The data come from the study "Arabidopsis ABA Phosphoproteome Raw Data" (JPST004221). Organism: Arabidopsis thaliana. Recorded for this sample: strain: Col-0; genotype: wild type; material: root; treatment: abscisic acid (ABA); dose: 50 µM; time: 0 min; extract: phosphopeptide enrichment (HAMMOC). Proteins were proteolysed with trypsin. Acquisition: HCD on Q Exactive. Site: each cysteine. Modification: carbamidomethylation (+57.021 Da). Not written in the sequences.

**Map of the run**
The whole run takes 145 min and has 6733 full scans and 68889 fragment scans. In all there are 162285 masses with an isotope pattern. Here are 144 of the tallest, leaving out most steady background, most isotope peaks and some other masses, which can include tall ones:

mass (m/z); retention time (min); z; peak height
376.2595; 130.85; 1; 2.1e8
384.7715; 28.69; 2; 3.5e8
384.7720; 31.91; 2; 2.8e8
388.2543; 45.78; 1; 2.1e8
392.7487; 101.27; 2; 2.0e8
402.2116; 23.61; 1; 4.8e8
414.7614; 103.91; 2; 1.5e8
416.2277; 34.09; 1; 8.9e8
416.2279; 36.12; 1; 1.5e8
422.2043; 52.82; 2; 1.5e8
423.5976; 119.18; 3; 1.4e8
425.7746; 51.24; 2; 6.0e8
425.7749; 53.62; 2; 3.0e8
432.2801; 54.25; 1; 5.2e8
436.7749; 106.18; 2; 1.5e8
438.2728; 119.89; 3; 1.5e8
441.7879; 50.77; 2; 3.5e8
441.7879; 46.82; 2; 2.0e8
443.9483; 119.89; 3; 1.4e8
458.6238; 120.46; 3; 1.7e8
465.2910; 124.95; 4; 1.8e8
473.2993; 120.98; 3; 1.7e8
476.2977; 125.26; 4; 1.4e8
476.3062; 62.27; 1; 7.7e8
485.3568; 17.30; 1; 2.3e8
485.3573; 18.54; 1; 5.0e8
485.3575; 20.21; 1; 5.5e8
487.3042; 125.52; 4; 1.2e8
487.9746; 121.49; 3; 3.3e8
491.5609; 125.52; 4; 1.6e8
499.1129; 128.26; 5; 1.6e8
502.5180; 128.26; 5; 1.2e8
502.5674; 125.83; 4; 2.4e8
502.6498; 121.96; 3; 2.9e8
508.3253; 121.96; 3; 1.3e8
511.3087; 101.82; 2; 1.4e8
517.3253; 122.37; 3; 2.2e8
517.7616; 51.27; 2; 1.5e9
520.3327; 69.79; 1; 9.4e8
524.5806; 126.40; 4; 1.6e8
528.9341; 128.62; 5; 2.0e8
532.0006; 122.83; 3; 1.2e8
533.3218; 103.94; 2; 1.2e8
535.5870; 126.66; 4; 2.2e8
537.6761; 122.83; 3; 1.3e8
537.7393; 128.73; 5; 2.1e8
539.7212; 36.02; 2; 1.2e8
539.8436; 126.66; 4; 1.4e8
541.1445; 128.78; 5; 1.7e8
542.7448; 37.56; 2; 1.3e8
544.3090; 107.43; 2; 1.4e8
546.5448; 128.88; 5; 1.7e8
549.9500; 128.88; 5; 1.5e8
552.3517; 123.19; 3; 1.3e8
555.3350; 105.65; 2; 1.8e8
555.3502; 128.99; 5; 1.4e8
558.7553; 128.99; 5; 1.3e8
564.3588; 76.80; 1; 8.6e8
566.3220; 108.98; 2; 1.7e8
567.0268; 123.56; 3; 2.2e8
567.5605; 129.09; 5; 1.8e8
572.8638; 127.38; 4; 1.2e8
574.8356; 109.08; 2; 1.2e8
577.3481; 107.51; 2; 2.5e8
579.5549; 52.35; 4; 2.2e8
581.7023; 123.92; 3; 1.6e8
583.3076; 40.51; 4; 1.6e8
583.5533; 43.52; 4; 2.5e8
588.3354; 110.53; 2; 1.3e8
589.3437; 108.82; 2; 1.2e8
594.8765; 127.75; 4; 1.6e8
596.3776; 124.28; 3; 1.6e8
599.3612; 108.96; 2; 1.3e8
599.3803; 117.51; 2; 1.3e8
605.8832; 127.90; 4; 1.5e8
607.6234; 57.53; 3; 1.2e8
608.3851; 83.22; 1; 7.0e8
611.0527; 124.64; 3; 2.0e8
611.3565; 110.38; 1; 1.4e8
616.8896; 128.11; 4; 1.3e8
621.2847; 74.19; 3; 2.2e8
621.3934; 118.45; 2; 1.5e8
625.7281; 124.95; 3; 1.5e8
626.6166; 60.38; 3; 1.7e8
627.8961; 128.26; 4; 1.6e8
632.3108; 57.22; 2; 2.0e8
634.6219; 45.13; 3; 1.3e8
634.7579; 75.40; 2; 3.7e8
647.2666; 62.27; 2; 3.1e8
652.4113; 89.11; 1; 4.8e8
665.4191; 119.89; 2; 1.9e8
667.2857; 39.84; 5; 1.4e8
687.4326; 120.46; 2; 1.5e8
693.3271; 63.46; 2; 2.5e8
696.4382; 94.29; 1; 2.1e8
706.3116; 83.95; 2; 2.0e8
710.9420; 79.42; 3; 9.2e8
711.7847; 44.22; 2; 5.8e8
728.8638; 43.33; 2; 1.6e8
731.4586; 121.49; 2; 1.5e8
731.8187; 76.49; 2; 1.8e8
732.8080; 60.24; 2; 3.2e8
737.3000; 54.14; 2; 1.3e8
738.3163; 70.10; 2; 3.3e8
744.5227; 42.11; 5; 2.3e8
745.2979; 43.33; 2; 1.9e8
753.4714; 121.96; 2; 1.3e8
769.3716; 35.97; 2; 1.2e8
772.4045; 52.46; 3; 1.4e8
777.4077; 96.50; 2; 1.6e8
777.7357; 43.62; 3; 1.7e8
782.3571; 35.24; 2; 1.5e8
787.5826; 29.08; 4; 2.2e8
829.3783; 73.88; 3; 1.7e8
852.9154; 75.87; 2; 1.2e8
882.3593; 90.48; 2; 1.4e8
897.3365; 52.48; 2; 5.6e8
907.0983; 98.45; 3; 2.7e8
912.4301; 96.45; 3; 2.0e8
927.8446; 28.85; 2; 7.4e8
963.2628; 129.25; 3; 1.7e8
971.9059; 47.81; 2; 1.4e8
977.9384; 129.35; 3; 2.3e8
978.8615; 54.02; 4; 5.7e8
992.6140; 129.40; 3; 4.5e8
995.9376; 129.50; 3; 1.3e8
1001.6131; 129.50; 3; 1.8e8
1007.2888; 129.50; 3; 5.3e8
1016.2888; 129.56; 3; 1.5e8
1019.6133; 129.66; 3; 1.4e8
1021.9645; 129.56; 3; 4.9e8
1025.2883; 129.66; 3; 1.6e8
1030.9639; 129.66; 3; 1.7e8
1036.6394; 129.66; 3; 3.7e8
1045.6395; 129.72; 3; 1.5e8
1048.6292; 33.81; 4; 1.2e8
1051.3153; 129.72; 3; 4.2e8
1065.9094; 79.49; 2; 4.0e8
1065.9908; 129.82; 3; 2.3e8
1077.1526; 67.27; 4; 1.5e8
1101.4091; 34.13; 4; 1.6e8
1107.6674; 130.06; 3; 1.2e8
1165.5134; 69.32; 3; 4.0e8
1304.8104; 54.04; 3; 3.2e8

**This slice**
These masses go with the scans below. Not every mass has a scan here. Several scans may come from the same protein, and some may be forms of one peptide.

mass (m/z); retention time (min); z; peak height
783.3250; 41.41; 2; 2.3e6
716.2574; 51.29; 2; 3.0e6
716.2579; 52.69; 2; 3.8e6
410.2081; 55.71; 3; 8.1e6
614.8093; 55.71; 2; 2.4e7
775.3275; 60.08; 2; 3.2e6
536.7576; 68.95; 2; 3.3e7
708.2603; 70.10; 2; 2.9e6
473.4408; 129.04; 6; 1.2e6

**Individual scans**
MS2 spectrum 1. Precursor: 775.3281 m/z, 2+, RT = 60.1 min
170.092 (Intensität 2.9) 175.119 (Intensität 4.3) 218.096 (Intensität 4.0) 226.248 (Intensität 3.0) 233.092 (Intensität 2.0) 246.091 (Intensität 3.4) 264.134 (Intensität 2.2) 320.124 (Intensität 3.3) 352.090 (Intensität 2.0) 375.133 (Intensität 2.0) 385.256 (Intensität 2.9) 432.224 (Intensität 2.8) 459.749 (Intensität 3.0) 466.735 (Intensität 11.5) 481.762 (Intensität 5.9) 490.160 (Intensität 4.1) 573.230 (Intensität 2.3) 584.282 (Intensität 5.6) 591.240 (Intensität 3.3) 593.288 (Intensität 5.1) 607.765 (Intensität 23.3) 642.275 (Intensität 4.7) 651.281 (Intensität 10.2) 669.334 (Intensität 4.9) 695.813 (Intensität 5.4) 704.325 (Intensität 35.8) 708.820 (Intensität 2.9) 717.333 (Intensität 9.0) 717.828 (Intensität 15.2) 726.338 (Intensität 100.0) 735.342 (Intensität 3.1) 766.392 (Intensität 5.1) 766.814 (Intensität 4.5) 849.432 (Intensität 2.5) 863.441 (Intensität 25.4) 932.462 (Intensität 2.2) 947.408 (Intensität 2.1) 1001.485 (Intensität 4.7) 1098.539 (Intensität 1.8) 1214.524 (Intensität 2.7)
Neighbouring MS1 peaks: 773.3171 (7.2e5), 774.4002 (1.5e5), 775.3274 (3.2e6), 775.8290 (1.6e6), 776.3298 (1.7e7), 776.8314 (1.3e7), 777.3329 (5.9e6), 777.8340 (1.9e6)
Fragment assignments:
175.119	y1 +R
947.408	y7
246.091	b2 +NM
375.133	b3 +E
490.160	b4 +D
849.432	y7-H3PO4
481.762	y8-H3PO4²⁺
218.096	a2
726.338	prec-H3PO4²⁺
766.814	prec-NH3²⁺
Proposed sequence: NMEDIFNTSS(+79.97)RR [40%]; or NMEDIFNTS(+79.97)SRR [35%]; or NMEDIFNT(+79.97)SSRR [15%]
Localization is not certain.
From: ABC transporter G family member 35 (ABCG35, Q7PC86)

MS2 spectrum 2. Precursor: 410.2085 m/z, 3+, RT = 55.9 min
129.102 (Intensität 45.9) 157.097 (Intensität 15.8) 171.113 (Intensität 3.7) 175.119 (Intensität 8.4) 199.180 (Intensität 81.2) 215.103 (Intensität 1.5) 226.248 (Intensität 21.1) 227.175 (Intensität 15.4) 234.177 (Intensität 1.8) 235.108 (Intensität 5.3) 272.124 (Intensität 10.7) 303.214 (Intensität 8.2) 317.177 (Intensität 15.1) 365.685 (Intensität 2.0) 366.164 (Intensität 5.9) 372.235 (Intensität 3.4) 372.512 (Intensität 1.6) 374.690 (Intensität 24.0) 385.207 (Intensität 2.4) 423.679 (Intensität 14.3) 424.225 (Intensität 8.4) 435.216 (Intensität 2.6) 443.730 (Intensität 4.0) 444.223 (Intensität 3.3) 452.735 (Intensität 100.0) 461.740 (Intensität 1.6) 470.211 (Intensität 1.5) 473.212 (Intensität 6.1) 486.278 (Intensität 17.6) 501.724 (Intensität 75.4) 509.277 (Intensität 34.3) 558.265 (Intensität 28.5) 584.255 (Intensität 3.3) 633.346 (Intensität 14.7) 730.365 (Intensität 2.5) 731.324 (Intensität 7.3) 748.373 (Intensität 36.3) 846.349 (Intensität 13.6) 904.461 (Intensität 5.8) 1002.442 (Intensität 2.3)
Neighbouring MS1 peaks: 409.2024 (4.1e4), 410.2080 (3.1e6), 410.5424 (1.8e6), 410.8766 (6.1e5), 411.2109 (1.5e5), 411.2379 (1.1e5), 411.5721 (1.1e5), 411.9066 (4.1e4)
Fragment assignments:
175.119	y1 +R
303.214	y2 +K
470.211	y3 +S(+79.97)
584.255	y4 +N
731.324	y5 +F
366.164	y5²⁺
846.349	y6 +D
423.679	y6²⁺
473.212	y7²⁺ +V
1002.442	y8 +G
501.724	y8²⁺
558.265	y9²⁺ +I
372.512	y9³⁺
227.175	b2 +II
372.235	y3-H3PO4
486.278	y4-H3PO4
633.346	y5-H3PO4
317.177	y5-H3PO4²⁺
748.373	y6-H3PO4
374.690	y6-H3PO4²⁺
424.225	y7-H3PO4²⁺
904.461	y8-H3PO4
452.735	y8-H3PO4²⁺
509.277	y9-H3PO4²⁺
199.180	a2
129.102	internal GV-CO
157.097	internal GV
171.113	internal IG
215.103	internal VD
272.124	internal GVD
385.207	internal IGVD
Proposed sequence: IIGVDFNS(+79.97)KR [99%]
From: Alcohol dehydrogenase class-P (ADH1, P06525)

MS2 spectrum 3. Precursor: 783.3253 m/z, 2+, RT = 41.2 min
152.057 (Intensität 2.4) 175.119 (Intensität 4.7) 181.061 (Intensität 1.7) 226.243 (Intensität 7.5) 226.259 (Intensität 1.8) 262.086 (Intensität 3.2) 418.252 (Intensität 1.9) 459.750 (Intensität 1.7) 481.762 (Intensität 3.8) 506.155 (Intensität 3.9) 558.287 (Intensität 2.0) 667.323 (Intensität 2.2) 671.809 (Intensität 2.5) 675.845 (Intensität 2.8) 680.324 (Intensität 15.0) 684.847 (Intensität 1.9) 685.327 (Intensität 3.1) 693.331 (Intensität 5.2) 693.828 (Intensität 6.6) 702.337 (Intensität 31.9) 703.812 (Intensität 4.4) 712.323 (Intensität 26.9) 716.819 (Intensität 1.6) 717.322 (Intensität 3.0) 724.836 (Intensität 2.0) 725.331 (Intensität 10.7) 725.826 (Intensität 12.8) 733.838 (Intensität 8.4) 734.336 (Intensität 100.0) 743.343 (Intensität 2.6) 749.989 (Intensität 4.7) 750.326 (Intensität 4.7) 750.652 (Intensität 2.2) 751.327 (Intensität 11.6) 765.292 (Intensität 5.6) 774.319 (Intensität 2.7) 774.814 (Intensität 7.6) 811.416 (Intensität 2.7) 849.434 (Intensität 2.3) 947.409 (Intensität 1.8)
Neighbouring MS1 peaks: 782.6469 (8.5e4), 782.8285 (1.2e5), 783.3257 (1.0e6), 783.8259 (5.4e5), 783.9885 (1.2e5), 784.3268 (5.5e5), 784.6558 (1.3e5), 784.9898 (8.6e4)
Fragment assignments:
175.119	y1 +R
418.252	y3 +SR
947.409	y7
262.086	b2 +NM(+15.99)
506.155	b4 +ED
849.434	y7-H3PO4
481.762	y8-H3PO4²⁺
734.336	prec-H3PO4²⁺
751.327	prec-CH4SO²⁺
774.319	prec-H2O²⁺
774.814	prec-NH3²⁺
Proposed sequence: NM(+15.99)EDIFNTS(+79.97)SRR [60%]; or NM(+15.99)EDIFNT(+79.97)SSRR [20%]; or NM(+15.99)EDIFNTSS(+79.97)RR [10%]
Localization is not certain.
From: ABC transporter G family member 35 (ABCG35, Q7PC86)

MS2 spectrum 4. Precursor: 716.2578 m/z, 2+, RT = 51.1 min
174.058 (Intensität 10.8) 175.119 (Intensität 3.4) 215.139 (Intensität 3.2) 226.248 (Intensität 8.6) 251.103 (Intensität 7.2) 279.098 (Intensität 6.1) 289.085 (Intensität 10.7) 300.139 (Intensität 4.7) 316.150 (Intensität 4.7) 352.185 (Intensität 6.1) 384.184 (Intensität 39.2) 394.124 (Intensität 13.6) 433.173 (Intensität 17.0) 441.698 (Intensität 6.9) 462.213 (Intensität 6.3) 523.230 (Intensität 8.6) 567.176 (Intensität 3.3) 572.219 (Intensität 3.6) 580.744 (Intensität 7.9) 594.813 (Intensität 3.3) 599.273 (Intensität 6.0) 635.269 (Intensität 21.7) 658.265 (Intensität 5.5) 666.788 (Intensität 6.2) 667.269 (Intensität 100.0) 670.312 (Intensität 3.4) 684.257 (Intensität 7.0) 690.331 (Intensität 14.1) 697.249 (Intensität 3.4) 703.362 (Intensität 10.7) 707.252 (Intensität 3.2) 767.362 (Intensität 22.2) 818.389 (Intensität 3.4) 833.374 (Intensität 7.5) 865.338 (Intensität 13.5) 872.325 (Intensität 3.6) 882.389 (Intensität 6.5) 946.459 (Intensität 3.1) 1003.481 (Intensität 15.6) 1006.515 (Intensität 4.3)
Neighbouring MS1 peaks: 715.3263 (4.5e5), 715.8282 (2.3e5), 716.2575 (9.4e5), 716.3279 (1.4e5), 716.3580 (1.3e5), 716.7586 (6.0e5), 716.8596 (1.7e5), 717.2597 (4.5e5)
Fragment assignments:
175.119	y1 +R
697.249	y5
865.338	y7 +PA
433.173	y7²⁺
572.219	y9²⁺ +YD
174.058	b1 +(+42.01)-M
289.085	b2 +D
567.176	b4 +YD
872.325	b7 +PAH
462.213	y4-H3PO4
599.273	y5-H3PO4
300.139	y5-H3PO4²⁺
670.312	y6-H3PO4
767.362	y7-H3PO4
384.184	y7-H3PO4²⁺
882.389	y8-H3PO4
441.698	y8-H3PO4²⁺
523.230	y9-H3PO4²⁺
580.744	y10-H3PO4²⁺
667.269	prec-H3PO4²⁺
684.257	prec-CH4SO²⁺
707.252	prec-H2O²⁺
251.103	internal DY-CO
279.098	internal DY
394.124	internal DYD
Proposed sequence: (+42.01)-MDYDPAHAM(+15.99)S(+79.97)R [99%]
From: ABC transporter G family member 35 (ABCG35, Q7PC86)

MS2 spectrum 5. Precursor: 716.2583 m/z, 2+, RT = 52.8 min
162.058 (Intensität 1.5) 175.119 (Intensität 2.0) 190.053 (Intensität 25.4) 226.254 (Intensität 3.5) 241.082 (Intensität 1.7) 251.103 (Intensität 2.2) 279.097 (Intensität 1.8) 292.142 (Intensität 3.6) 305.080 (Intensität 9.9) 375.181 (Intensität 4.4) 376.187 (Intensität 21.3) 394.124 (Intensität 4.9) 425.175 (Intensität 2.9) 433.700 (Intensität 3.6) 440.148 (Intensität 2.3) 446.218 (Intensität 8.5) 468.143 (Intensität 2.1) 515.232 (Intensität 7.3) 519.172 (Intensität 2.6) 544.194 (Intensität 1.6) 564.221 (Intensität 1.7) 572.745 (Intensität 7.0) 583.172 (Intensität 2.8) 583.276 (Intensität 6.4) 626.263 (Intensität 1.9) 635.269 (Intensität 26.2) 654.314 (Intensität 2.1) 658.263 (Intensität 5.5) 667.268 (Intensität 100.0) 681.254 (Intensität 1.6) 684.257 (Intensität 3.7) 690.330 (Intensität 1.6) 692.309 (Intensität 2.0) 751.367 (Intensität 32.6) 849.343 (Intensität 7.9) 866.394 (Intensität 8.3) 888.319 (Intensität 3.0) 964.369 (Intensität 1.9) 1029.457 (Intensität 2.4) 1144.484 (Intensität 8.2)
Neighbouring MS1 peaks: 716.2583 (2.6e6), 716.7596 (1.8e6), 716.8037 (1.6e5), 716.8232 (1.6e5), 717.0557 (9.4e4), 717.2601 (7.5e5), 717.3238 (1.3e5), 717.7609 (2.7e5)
Fragment assignments:
175.119	y1 +R
544.194	y4 +AMS(+79.97)
681.254	y5 +H
849.343	y7 +PA
425.175	y7²⁺
964.369	y8 +D
564.221	y9²⁺ +Y
190.053	b1 +(+42.01)-M(+15.99)
305.080	b2 +D
468.143	b3 +Y
583.172	b4 +D
888.319	b7 +PAH
375.181	y3-H3PO4
446.218	y4-H3PO4
583.276	y5-H3PO4
292.142	y5-H3PO4²⁺
654.314	y6-H3PO4
751.367	y7-H3PO4
376.187	y7-H3PO4²⁺
866.394	y8-H3PO4
433.700	y8-H3PO4²⁺
1029.457	y9-H3PO4
515.232	y9-H3PO4²⁺
1144.484	y10-H3PO4
572.745	y10-H3PO4²⁺
241.082	b2-CH4SO
519.172	b4-CH4SO
162.058	a1
440.148	a3
667.268	prec-H3PO4²⁺
684.257	prec-CH4SO²⁺
251.103	internal DY-CO
279.097	internal DY
394.124	internal DYD
Proposed sequence: (+42.01)-M(+15.99)DYDPAHAMS(+79.97)R [99%]
From: ABC transporter G family member 35 (ABCG35, Q7PC86)

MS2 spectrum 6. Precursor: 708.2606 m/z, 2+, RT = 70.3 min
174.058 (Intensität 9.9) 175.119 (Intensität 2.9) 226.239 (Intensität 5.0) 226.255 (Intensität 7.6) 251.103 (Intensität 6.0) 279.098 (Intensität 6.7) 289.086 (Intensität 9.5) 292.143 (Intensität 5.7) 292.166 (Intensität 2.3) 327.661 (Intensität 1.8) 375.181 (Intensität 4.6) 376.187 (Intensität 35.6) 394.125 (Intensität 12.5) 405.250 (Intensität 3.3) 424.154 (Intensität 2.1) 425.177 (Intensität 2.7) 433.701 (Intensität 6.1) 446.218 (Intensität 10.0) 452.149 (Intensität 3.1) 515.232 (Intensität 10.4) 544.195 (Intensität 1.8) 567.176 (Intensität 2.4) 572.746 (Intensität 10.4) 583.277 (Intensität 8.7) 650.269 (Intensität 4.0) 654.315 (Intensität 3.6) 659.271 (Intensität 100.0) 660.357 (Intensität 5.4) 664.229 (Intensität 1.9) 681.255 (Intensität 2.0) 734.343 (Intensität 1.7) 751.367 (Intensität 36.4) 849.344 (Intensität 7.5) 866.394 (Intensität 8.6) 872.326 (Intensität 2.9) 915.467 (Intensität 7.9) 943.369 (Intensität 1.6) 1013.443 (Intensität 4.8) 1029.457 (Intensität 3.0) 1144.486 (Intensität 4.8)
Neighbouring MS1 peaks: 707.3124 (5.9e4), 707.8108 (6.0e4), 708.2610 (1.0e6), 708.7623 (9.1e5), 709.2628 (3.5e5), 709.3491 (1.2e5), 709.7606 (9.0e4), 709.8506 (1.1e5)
Against scan 4, this peptide measures about 15.99 Da lighter. Recurring here: scan 4's b1, b2, b4, b7 and y1. Moved by the same mass, divided by the ion's charge: that scan's y5 to 681.255, y7 to 849.344, y7²⁺ to 425.177.
Fragment assignments:
175.119	y1 +R
544.195	y4 +AMS(+79.97)
681.255	y5 +H
849.344	y7 +PA
425.177	y7²⁺
174.058	b1 +(+42.01)-M
289.086	b2 +D
452.149	b3 +Y
567.176	b4 +D
664.229	b5 +P
872.326	b7 +AH
943.369	b8 +A
375.181	y3-H3PO4
446.218	y4-H3PO4
583.277	y5-H3PO4
292.143	y5-H3PO4²⁺
654.315	y6-H3PO4
327.661	y6-H3PO4²⁺
751.367	y7-H3PO4
376.187	y7-H3PO4²⁺
866.394	y8-H3PO4
433.701	y8-H3PO4²⁺
1029.457	y9-H3PO4
515.232	y9-H3PO4²⁺
1144.486	y10-H3PO4
572.746	y10-H3PO4²⁺
424.154	a3
659.271	prec-H3PO4²⁺
251.103	internal DY-CO
279.098	internal DY
394.125	internal DYD
Proposed sequence: (+42.01)-MDYDPAHAMS(+79.97)R [99%]
From: ABC transporter G family member 35 (ABCG35, Q7PC86)

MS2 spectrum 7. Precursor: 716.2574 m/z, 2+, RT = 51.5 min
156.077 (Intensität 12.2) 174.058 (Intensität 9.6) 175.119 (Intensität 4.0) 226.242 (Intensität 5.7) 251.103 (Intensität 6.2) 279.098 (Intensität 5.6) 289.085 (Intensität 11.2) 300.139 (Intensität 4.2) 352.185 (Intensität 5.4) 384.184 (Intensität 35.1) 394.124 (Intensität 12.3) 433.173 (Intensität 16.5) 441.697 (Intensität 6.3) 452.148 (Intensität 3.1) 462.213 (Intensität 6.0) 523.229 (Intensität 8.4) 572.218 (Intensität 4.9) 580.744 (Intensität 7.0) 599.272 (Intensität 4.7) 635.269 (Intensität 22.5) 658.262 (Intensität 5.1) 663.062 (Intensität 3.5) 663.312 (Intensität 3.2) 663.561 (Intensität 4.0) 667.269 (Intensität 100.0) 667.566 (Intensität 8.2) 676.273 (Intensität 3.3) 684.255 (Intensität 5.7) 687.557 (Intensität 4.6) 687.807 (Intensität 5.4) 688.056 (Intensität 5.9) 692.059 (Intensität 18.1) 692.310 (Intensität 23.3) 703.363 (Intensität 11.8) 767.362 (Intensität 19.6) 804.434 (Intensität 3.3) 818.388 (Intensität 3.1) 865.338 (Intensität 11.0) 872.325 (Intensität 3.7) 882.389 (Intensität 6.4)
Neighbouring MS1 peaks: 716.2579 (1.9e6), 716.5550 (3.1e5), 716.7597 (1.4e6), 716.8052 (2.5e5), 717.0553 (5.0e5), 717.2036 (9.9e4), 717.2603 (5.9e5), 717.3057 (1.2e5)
The same precursor as scan 4 and at about the same time. Shared peaks include that scan's b1, b2, b7, y1, y7, y7²⁺ and y9²⁺.
Fragment assignments:
175.119	y1 +R
865.338	y7
433.173	y7²⁺
572.218	y9²⁺ +YD
174.058	b1 +(+42.01)-M
289.085	b2 +D
452.148	b3 +Y
872.325	b7
462.213	y4-H3PO4
599.272	y5-H3PO4
300.139	y5-H3PO4²⁺
767.362	y7-H3PO4
384.184	y7-H3PO4²⁺
882.389	y8-H3PO4
441.697	y8-H3PO4²⁺
523.229	y9-H3PO4²⁺
580.744	y10-H3PO4²⁺
667.269	prec-H3PO4²⁺
684.255	prec-CH4SO²⁺
251.103	internal DY-CO
279.098	internal DY
394.124	internal DYD
Proposed sequence: (+42.01)-MDYDPAHAM(+15.99)S(+79.97)R [99%]
From: ABC transporter G family member 35 (ABCG35, Q7PC86)

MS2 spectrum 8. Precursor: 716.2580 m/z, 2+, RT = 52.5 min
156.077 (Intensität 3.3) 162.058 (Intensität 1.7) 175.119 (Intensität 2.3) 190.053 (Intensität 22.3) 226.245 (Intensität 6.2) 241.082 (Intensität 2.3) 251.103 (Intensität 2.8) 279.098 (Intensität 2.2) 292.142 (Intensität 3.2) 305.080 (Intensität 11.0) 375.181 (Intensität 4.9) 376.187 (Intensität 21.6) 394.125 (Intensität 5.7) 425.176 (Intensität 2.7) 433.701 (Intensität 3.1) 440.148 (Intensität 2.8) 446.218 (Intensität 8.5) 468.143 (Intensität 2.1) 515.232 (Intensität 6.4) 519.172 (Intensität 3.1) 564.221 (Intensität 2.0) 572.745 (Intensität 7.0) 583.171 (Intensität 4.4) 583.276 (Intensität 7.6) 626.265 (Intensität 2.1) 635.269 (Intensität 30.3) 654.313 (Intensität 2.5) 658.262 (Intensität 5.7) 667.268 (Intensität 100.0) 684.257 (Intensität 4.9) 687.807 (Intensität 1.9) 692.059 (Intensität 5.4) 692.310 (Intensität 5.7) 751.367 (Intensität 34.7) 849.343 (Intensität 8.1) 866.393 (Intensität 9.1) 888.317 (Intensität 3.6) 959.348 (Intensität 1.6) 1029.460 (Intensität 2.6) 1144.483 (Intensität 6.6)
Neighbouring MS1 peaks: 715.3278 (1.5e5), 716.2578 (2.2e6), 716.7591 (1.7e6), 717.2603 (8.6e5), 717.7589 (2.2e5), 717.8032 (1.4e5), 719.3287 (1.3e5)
Same precursor as scan 5 and at about the same time. Shared peaks include scan 5's b2, b3, b4, b7, y1, y7, y7²⁺ and y9²⁺.
Fragment assignments:
175.119	y1 +R
849.343	y7
425.176	y7²⁺
564.221	y9²⁺ +YD
190.053	b1 +(+42.01)-M(+15.99)
305.080	b2 +D
468.143	b3 +Y
583.171	b4 +D
888.317	b7 +PAH
959.348	b8 +A
375.181	y3-H3PO4
446.218	y4-H3PO4
583.276	y5-H3PO4
292.142	y5-H3PO4²⁺
654.313	y6-H3PO4
751.367	y7-H3PO4
376.187	y7-H3PO4²⁺
866.393	y8-H3PO4
433.701	y8-H3PO4²⁺
1029.460	y9-H3PO4
515.232	y9-H3PO4²⁺
1144.483	y10-H3PO4
572.745	y10-H3PO4²⁺
241.082	b2-CH4SO
519.172	b4-CH4SO
162.058	a1
440.148	a3
667.268	prec-H3PO4²⁺
684.257	prec-CH4SO²⁺
251.103	internal DY-CO
279.098	internal DY
394.125	internal DYD
Proposed sequence: (+42.01)-M(+15.99)DYDPAHAMS(+79.97)R [99%]
From: ABC transporter G family member 35 (ABCG35, Q7PC86)

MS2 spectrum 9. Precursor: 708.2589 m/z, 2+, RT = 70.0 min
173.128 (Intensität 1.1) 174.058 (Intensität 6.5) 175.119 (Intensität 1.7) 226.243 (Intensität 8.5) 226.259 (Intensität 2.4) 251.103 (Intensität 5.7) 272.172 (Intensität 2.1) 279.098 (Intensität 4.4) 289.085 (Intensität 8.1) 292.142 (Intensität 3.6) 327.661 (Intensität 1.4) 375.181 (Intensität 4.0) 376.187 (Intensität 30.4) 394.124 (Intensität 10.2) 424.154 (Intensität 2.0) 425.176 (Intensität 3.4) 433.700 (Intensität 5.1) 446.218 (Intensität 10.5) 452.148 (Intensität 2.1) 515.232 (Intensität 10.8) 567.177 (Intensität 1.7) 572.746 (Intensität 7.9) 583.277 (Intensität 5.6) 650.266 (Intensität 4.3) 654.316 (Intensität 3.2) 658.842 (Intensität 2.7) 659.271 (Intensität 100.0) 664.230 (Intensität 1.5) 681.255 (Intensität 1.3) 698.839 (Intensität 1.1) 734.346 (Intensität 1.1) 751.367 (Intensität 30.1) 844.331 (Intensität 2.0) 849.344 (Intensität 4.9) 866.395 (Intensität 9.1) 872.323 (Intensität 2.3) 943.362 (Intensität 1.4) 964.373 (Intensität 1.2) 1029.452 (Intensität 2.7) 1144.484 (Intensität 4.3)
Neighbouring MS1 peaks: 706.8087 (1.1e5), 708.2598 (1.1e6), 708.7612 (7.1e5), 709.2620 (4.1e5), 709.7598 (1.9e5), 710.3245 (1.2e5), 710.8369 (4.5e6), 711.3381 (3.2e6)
Same precursor as scan 6 and at about the same time. The peaks in common include scan 6's b4, b5, b7, b8, y1, y5, y7 and y7²⁺.
Fragment assignments:
175.119	y1 +R
681.255	y5
849.344	y7 +PA
425.176	y7²⁺
964.373	y8 +D
174.058	b1 +(+42.01)-M
289.085	b2 +D
452.148	b3 +Y
567.177	b4 +D
664.230	b5 +P
872.323	b7 +AH
943.362	b8 +A
375.181	y3-H3PO4
446.218	y4-H3PO4
583.277	y5-H3PO4
292.142	y5-H3PO4²⁺
654.316	y6-H3PO4
327.661	y6-H3PO4²⁺
751.367	y7-H3PO4
376.187	y7-H3PO4²⁺
866.395	y8-H3PO4
433.700	y8-H3PO4²⁺
1029.452	y9-H3PO4
515.232	y9-H3PO4²⁺
1144.484	y10-H3PO4
572.746	y10-H3PO4²⁺
424.154	a3
844.331	a7
659.271	prec-H3PO4²⁺
251.103	internal DY-CO
279.098	internal DY
394.124	internal DYD
Proposed sequence: (+42.01)-MDYDPAHAMS(+79.97)R [99%]
From: ABC transporter G family member 35 (ABCG35, Q7PC86)

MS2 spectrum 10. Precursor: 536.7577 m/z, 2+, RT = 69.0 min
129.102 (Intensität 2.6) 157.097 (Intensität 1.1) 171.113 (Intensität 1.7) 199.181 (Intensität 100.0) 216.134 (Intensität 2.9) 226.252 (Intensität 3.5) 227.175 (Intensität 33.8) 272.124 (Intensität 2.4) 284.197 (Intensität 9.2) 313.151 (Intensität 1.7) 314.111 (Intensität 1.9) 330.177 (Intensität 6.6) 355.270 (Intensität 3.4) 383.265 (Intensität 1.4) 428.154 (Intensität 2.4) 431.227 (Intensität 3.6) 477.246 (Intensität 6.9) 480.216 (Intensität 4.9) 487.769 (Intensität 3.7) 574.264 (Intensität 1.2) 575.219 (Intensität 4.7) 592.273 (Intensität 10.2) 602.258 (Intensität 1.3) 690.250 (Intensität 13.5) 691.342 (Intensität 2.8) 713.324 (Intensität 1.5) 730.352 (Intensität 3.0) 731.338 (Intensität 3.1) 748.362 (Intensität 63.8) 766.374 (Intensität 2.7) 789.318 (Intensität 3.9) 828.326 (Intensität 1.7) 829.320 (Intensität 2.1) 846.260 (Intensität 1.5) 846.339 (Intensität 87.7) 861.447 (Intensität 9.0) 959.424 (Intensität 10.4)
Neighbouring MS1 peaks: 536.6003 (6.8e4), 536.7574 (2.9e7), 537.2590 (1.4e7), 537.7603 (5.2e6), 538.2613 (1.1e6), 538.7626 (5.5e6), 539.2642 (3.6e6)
Against scan 2, the neutral mass is about 156.10 Da lighter. The peaks in common include that scan's b2. Shifted by that mass: scan 2's y3 to 314.111 (y2 here), y4 to 428.154 (y3 here), y5 to 575.219 (y4 here), y6 to 690.250 (y5 here), y8 to 846.339 (y7 here).
Fragment assignments:
314.111	y2 +S(+79.97)K
428.154	y3 +N
575.219	y4 +F
690.250	y5 +D
789.318	y6 +V
846.339	y7 +G
959.424	y8 +I
480.216	y8²⁺
227.175	b2 +II
284.197	b3 +G
383.265	b4 +V
129.102	y1-H2O
216.134	y2-H3PO4
330.177	y3-H3PO4
477.246	y4-H3PO4
592.273	y5-H3PO4
691.342	y6-H3PO4
748.362	y7-H3PO4
828.326	y7-H2O
829.320	y7-NH3
861.447	y8-H3PO4
431.227	y8-H3PO4²⁺
199.181	a2
355.270	a4
487.769	prec-H3PO4²⁺
157.097	internal GV
171.113	internal IG
272.124	internal GVD
Proposed sequence: IIGVDFNS(+79.97)K [99%]
From: Alcohol dehydrogenase class-P (ADH1, P06525)

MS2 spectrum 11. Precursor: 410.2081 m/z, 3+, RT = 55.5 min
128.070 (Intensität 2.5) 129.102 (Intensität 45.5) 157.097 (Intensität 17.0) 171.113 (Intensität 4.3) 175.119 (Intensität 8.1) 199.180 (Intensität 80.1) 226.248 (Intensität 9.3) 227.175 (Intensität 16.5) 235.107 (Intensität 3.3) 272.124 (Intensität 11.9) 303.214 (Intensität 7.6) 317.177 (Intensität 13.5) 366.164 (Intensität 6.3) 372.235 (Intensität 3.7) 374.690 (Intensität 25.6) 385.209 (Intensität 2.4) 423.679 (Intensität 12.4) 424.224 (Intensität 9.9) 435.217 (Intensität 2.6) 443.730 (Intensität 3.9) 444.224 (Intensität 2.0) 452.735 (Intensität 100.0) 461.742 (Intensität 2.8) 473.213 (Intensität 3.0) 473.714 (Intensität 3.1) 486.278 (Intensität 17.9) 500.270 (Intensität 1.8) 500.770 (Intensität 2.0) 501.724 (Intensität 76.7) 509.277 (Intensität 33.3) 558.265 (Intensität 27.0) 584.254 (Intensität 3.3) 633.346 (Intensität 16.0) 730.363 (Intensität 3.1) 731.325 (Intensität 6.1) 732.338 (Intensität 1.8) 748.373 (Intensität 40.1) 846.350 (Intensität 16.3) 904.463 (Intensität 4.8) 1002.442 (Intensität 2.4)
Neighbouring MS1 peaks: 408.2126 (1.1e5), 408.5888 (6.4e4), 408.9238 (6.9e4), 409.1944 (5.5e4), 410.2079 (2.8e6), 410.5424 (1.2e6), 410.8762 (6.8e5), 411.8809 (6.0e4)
The same precursor as scan 2 and at about the same time. Shared peaks include that scan's y5, y5²⁺, y6, y6²⁺, y7²⁺, y8, y8²⁺ and y9²⁺.
Fragment assignments:
175.119	y1 +R
303.214	y2 +K
584.254	y4 +NS(+79.97)
731.325	y5 +F
366.164	y5²⁺
846.350	y6 +D
423.679	y6²⁺
473.213	y7²⁺ +V
1002.442	y8 +G
501.724	y8²⁺
558.265	y9²⁺ +I
227.175	b2 +II
372.235	y3-H3PO4
486.278	y4-H3PO4
633.346	y5-H3PO4
317.177	y5-H3PO4²⁺
748.373	y6-H3PO4
374.690	y6-H3PO4²⁺
424.224	y7-H3PO4²⁺
904.463	y8-H3PO4
452.735	y8-H3PO4²⁺
509.277	y9-H3PO4²⁺
199.180	a2
129.102	internal GV-CO
157.097	internal GV
171.113	internal IG
272.124	internal GVD
385.209	internal IGVD
473.714	y7²⁺ isotope
Proposed sequence: IIGVDFNS(+79.97)KR [99%]
From: Alcohol dehydrogenase class-P (ADH1, P06525)

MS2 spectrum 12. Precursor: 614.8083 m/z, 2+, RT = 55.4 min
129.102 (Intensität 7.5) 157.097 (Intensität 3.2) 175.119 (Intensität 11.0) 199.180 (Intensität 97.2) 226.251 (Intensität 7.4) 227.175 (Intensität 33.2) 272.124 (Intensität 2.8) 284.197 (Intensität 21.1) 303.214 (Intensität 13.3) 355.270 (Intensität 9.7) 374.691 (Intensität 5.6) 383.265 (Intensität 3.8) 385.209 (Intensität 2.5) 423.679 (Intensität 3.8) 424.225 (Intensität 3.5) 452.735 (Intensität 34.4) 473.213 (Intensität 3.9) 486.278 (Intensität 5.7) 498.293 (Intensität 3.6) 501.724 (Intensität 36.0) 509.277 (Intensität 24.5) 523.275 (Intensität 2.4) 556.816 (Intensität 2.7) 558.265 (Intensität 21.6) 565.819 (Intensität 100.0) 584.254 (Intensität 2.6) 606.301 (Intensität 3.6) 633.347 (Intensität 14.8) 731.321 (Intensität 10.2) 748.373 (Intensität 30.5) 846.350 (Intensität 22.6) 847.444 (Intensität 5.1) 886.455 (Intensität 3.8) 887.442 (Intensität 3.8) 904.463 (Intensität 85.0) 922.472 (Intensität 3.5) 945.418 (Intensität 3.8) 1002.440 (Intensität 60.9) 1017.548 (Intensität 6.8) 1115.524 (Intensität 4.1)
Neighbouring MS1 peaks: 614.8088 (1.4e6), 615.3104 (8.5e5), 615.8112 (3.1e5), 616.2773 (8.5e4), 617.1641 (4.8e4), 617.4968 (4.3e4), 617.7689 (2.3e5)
Same neutral mass as scan 11, in a different charge state and at about the same time. Shared peaks include scan 11's y4, y5, y6, y6²⁺, y7²⁺, y8, y8²⁺ and y9²⁺.
Fragment assignments:
175.119	y1 +R
303.214	y2 +K
584.254	y4 +NS(+79.97)
731.321	y5 +F
846.350	y6 +D
423.679	y6²⁺
945.418	y7 +V
473.213	y7²⁺
1002.440	y8 +G
501.724	y8²⁺
1115.524	y9 +I
558.265	y9²⁺
227.175	b2 +II
284.197	b3 +G
383.265	b4 +V
498.293	b5 +D
486.278	y4-H3PO4
633.347	y5-H3PO4
748.373	y6-H3PO4
374.691	y6-H3PO4²⁺
847.444	y7-H3PO4
424.225	y7-H3PO4²⁺
904.463	y8-H3PO4
452.735	y8-H3PO4²⁺
1017.548	y9-H3PO4
509.277	y9-H3PO4²⁺
199.180	a2
355.270	a4
565.819	prec-H3PO4²⁺
606.301	prec-NH3²⁺
129.102	internal GV-CO
157.097	internal GV
272.124	internal GVD
385.209	internal IGVD
Proposed sequence: IIGVDFNS(+79.97)KR [99%]
From: Alcohol dehydrogenase class-P (ADH1, P06525)

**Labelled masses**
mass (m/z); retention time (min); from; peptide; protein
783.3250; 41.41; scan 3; NM(+15.99)EDIFNTS(+79.97)SRR (site uncertain); ABCG35
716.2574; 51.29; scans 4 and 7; (+42.01)-MDYDPAHAM(+15.99)S(+79.97)R; ABCG35
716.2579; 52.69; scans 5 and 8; (+42.01)-M(+15.99)DYDPAHAMS(+79.97)R; ABCG35
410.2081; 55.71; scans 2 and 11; IIGVDFNS(+79.97)KR; ADH1
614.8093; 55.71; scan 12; IIGVDFNS(+79.97)KR; ADH1
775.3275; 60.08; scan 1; NMEDIFNTSS(+79.97)RR (site uncertain); ABCG35
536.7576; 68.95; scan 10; IIGVDFNS(+79.97)K; ADH1
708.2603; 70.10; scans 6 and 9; (+42.01)-MDYDPAHAMS(+79.97)R; ABCG35
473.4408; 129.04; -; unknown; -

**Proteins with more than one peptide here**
- Scans 1, 3, 4, 5, 6, 7, 8 and 9: 2 peptides of ABC transporter G family member 35 (ABCG35, Q7PC86). These scans cover residues 1-11 and 29-40 of its 1442 residues.
- Scans 2, 10, 11 and 12: 2 peptides of Alcohol dehydrogenase class-P (ADH1, P06525). These scans cover residues 222-231 of its 379 residues.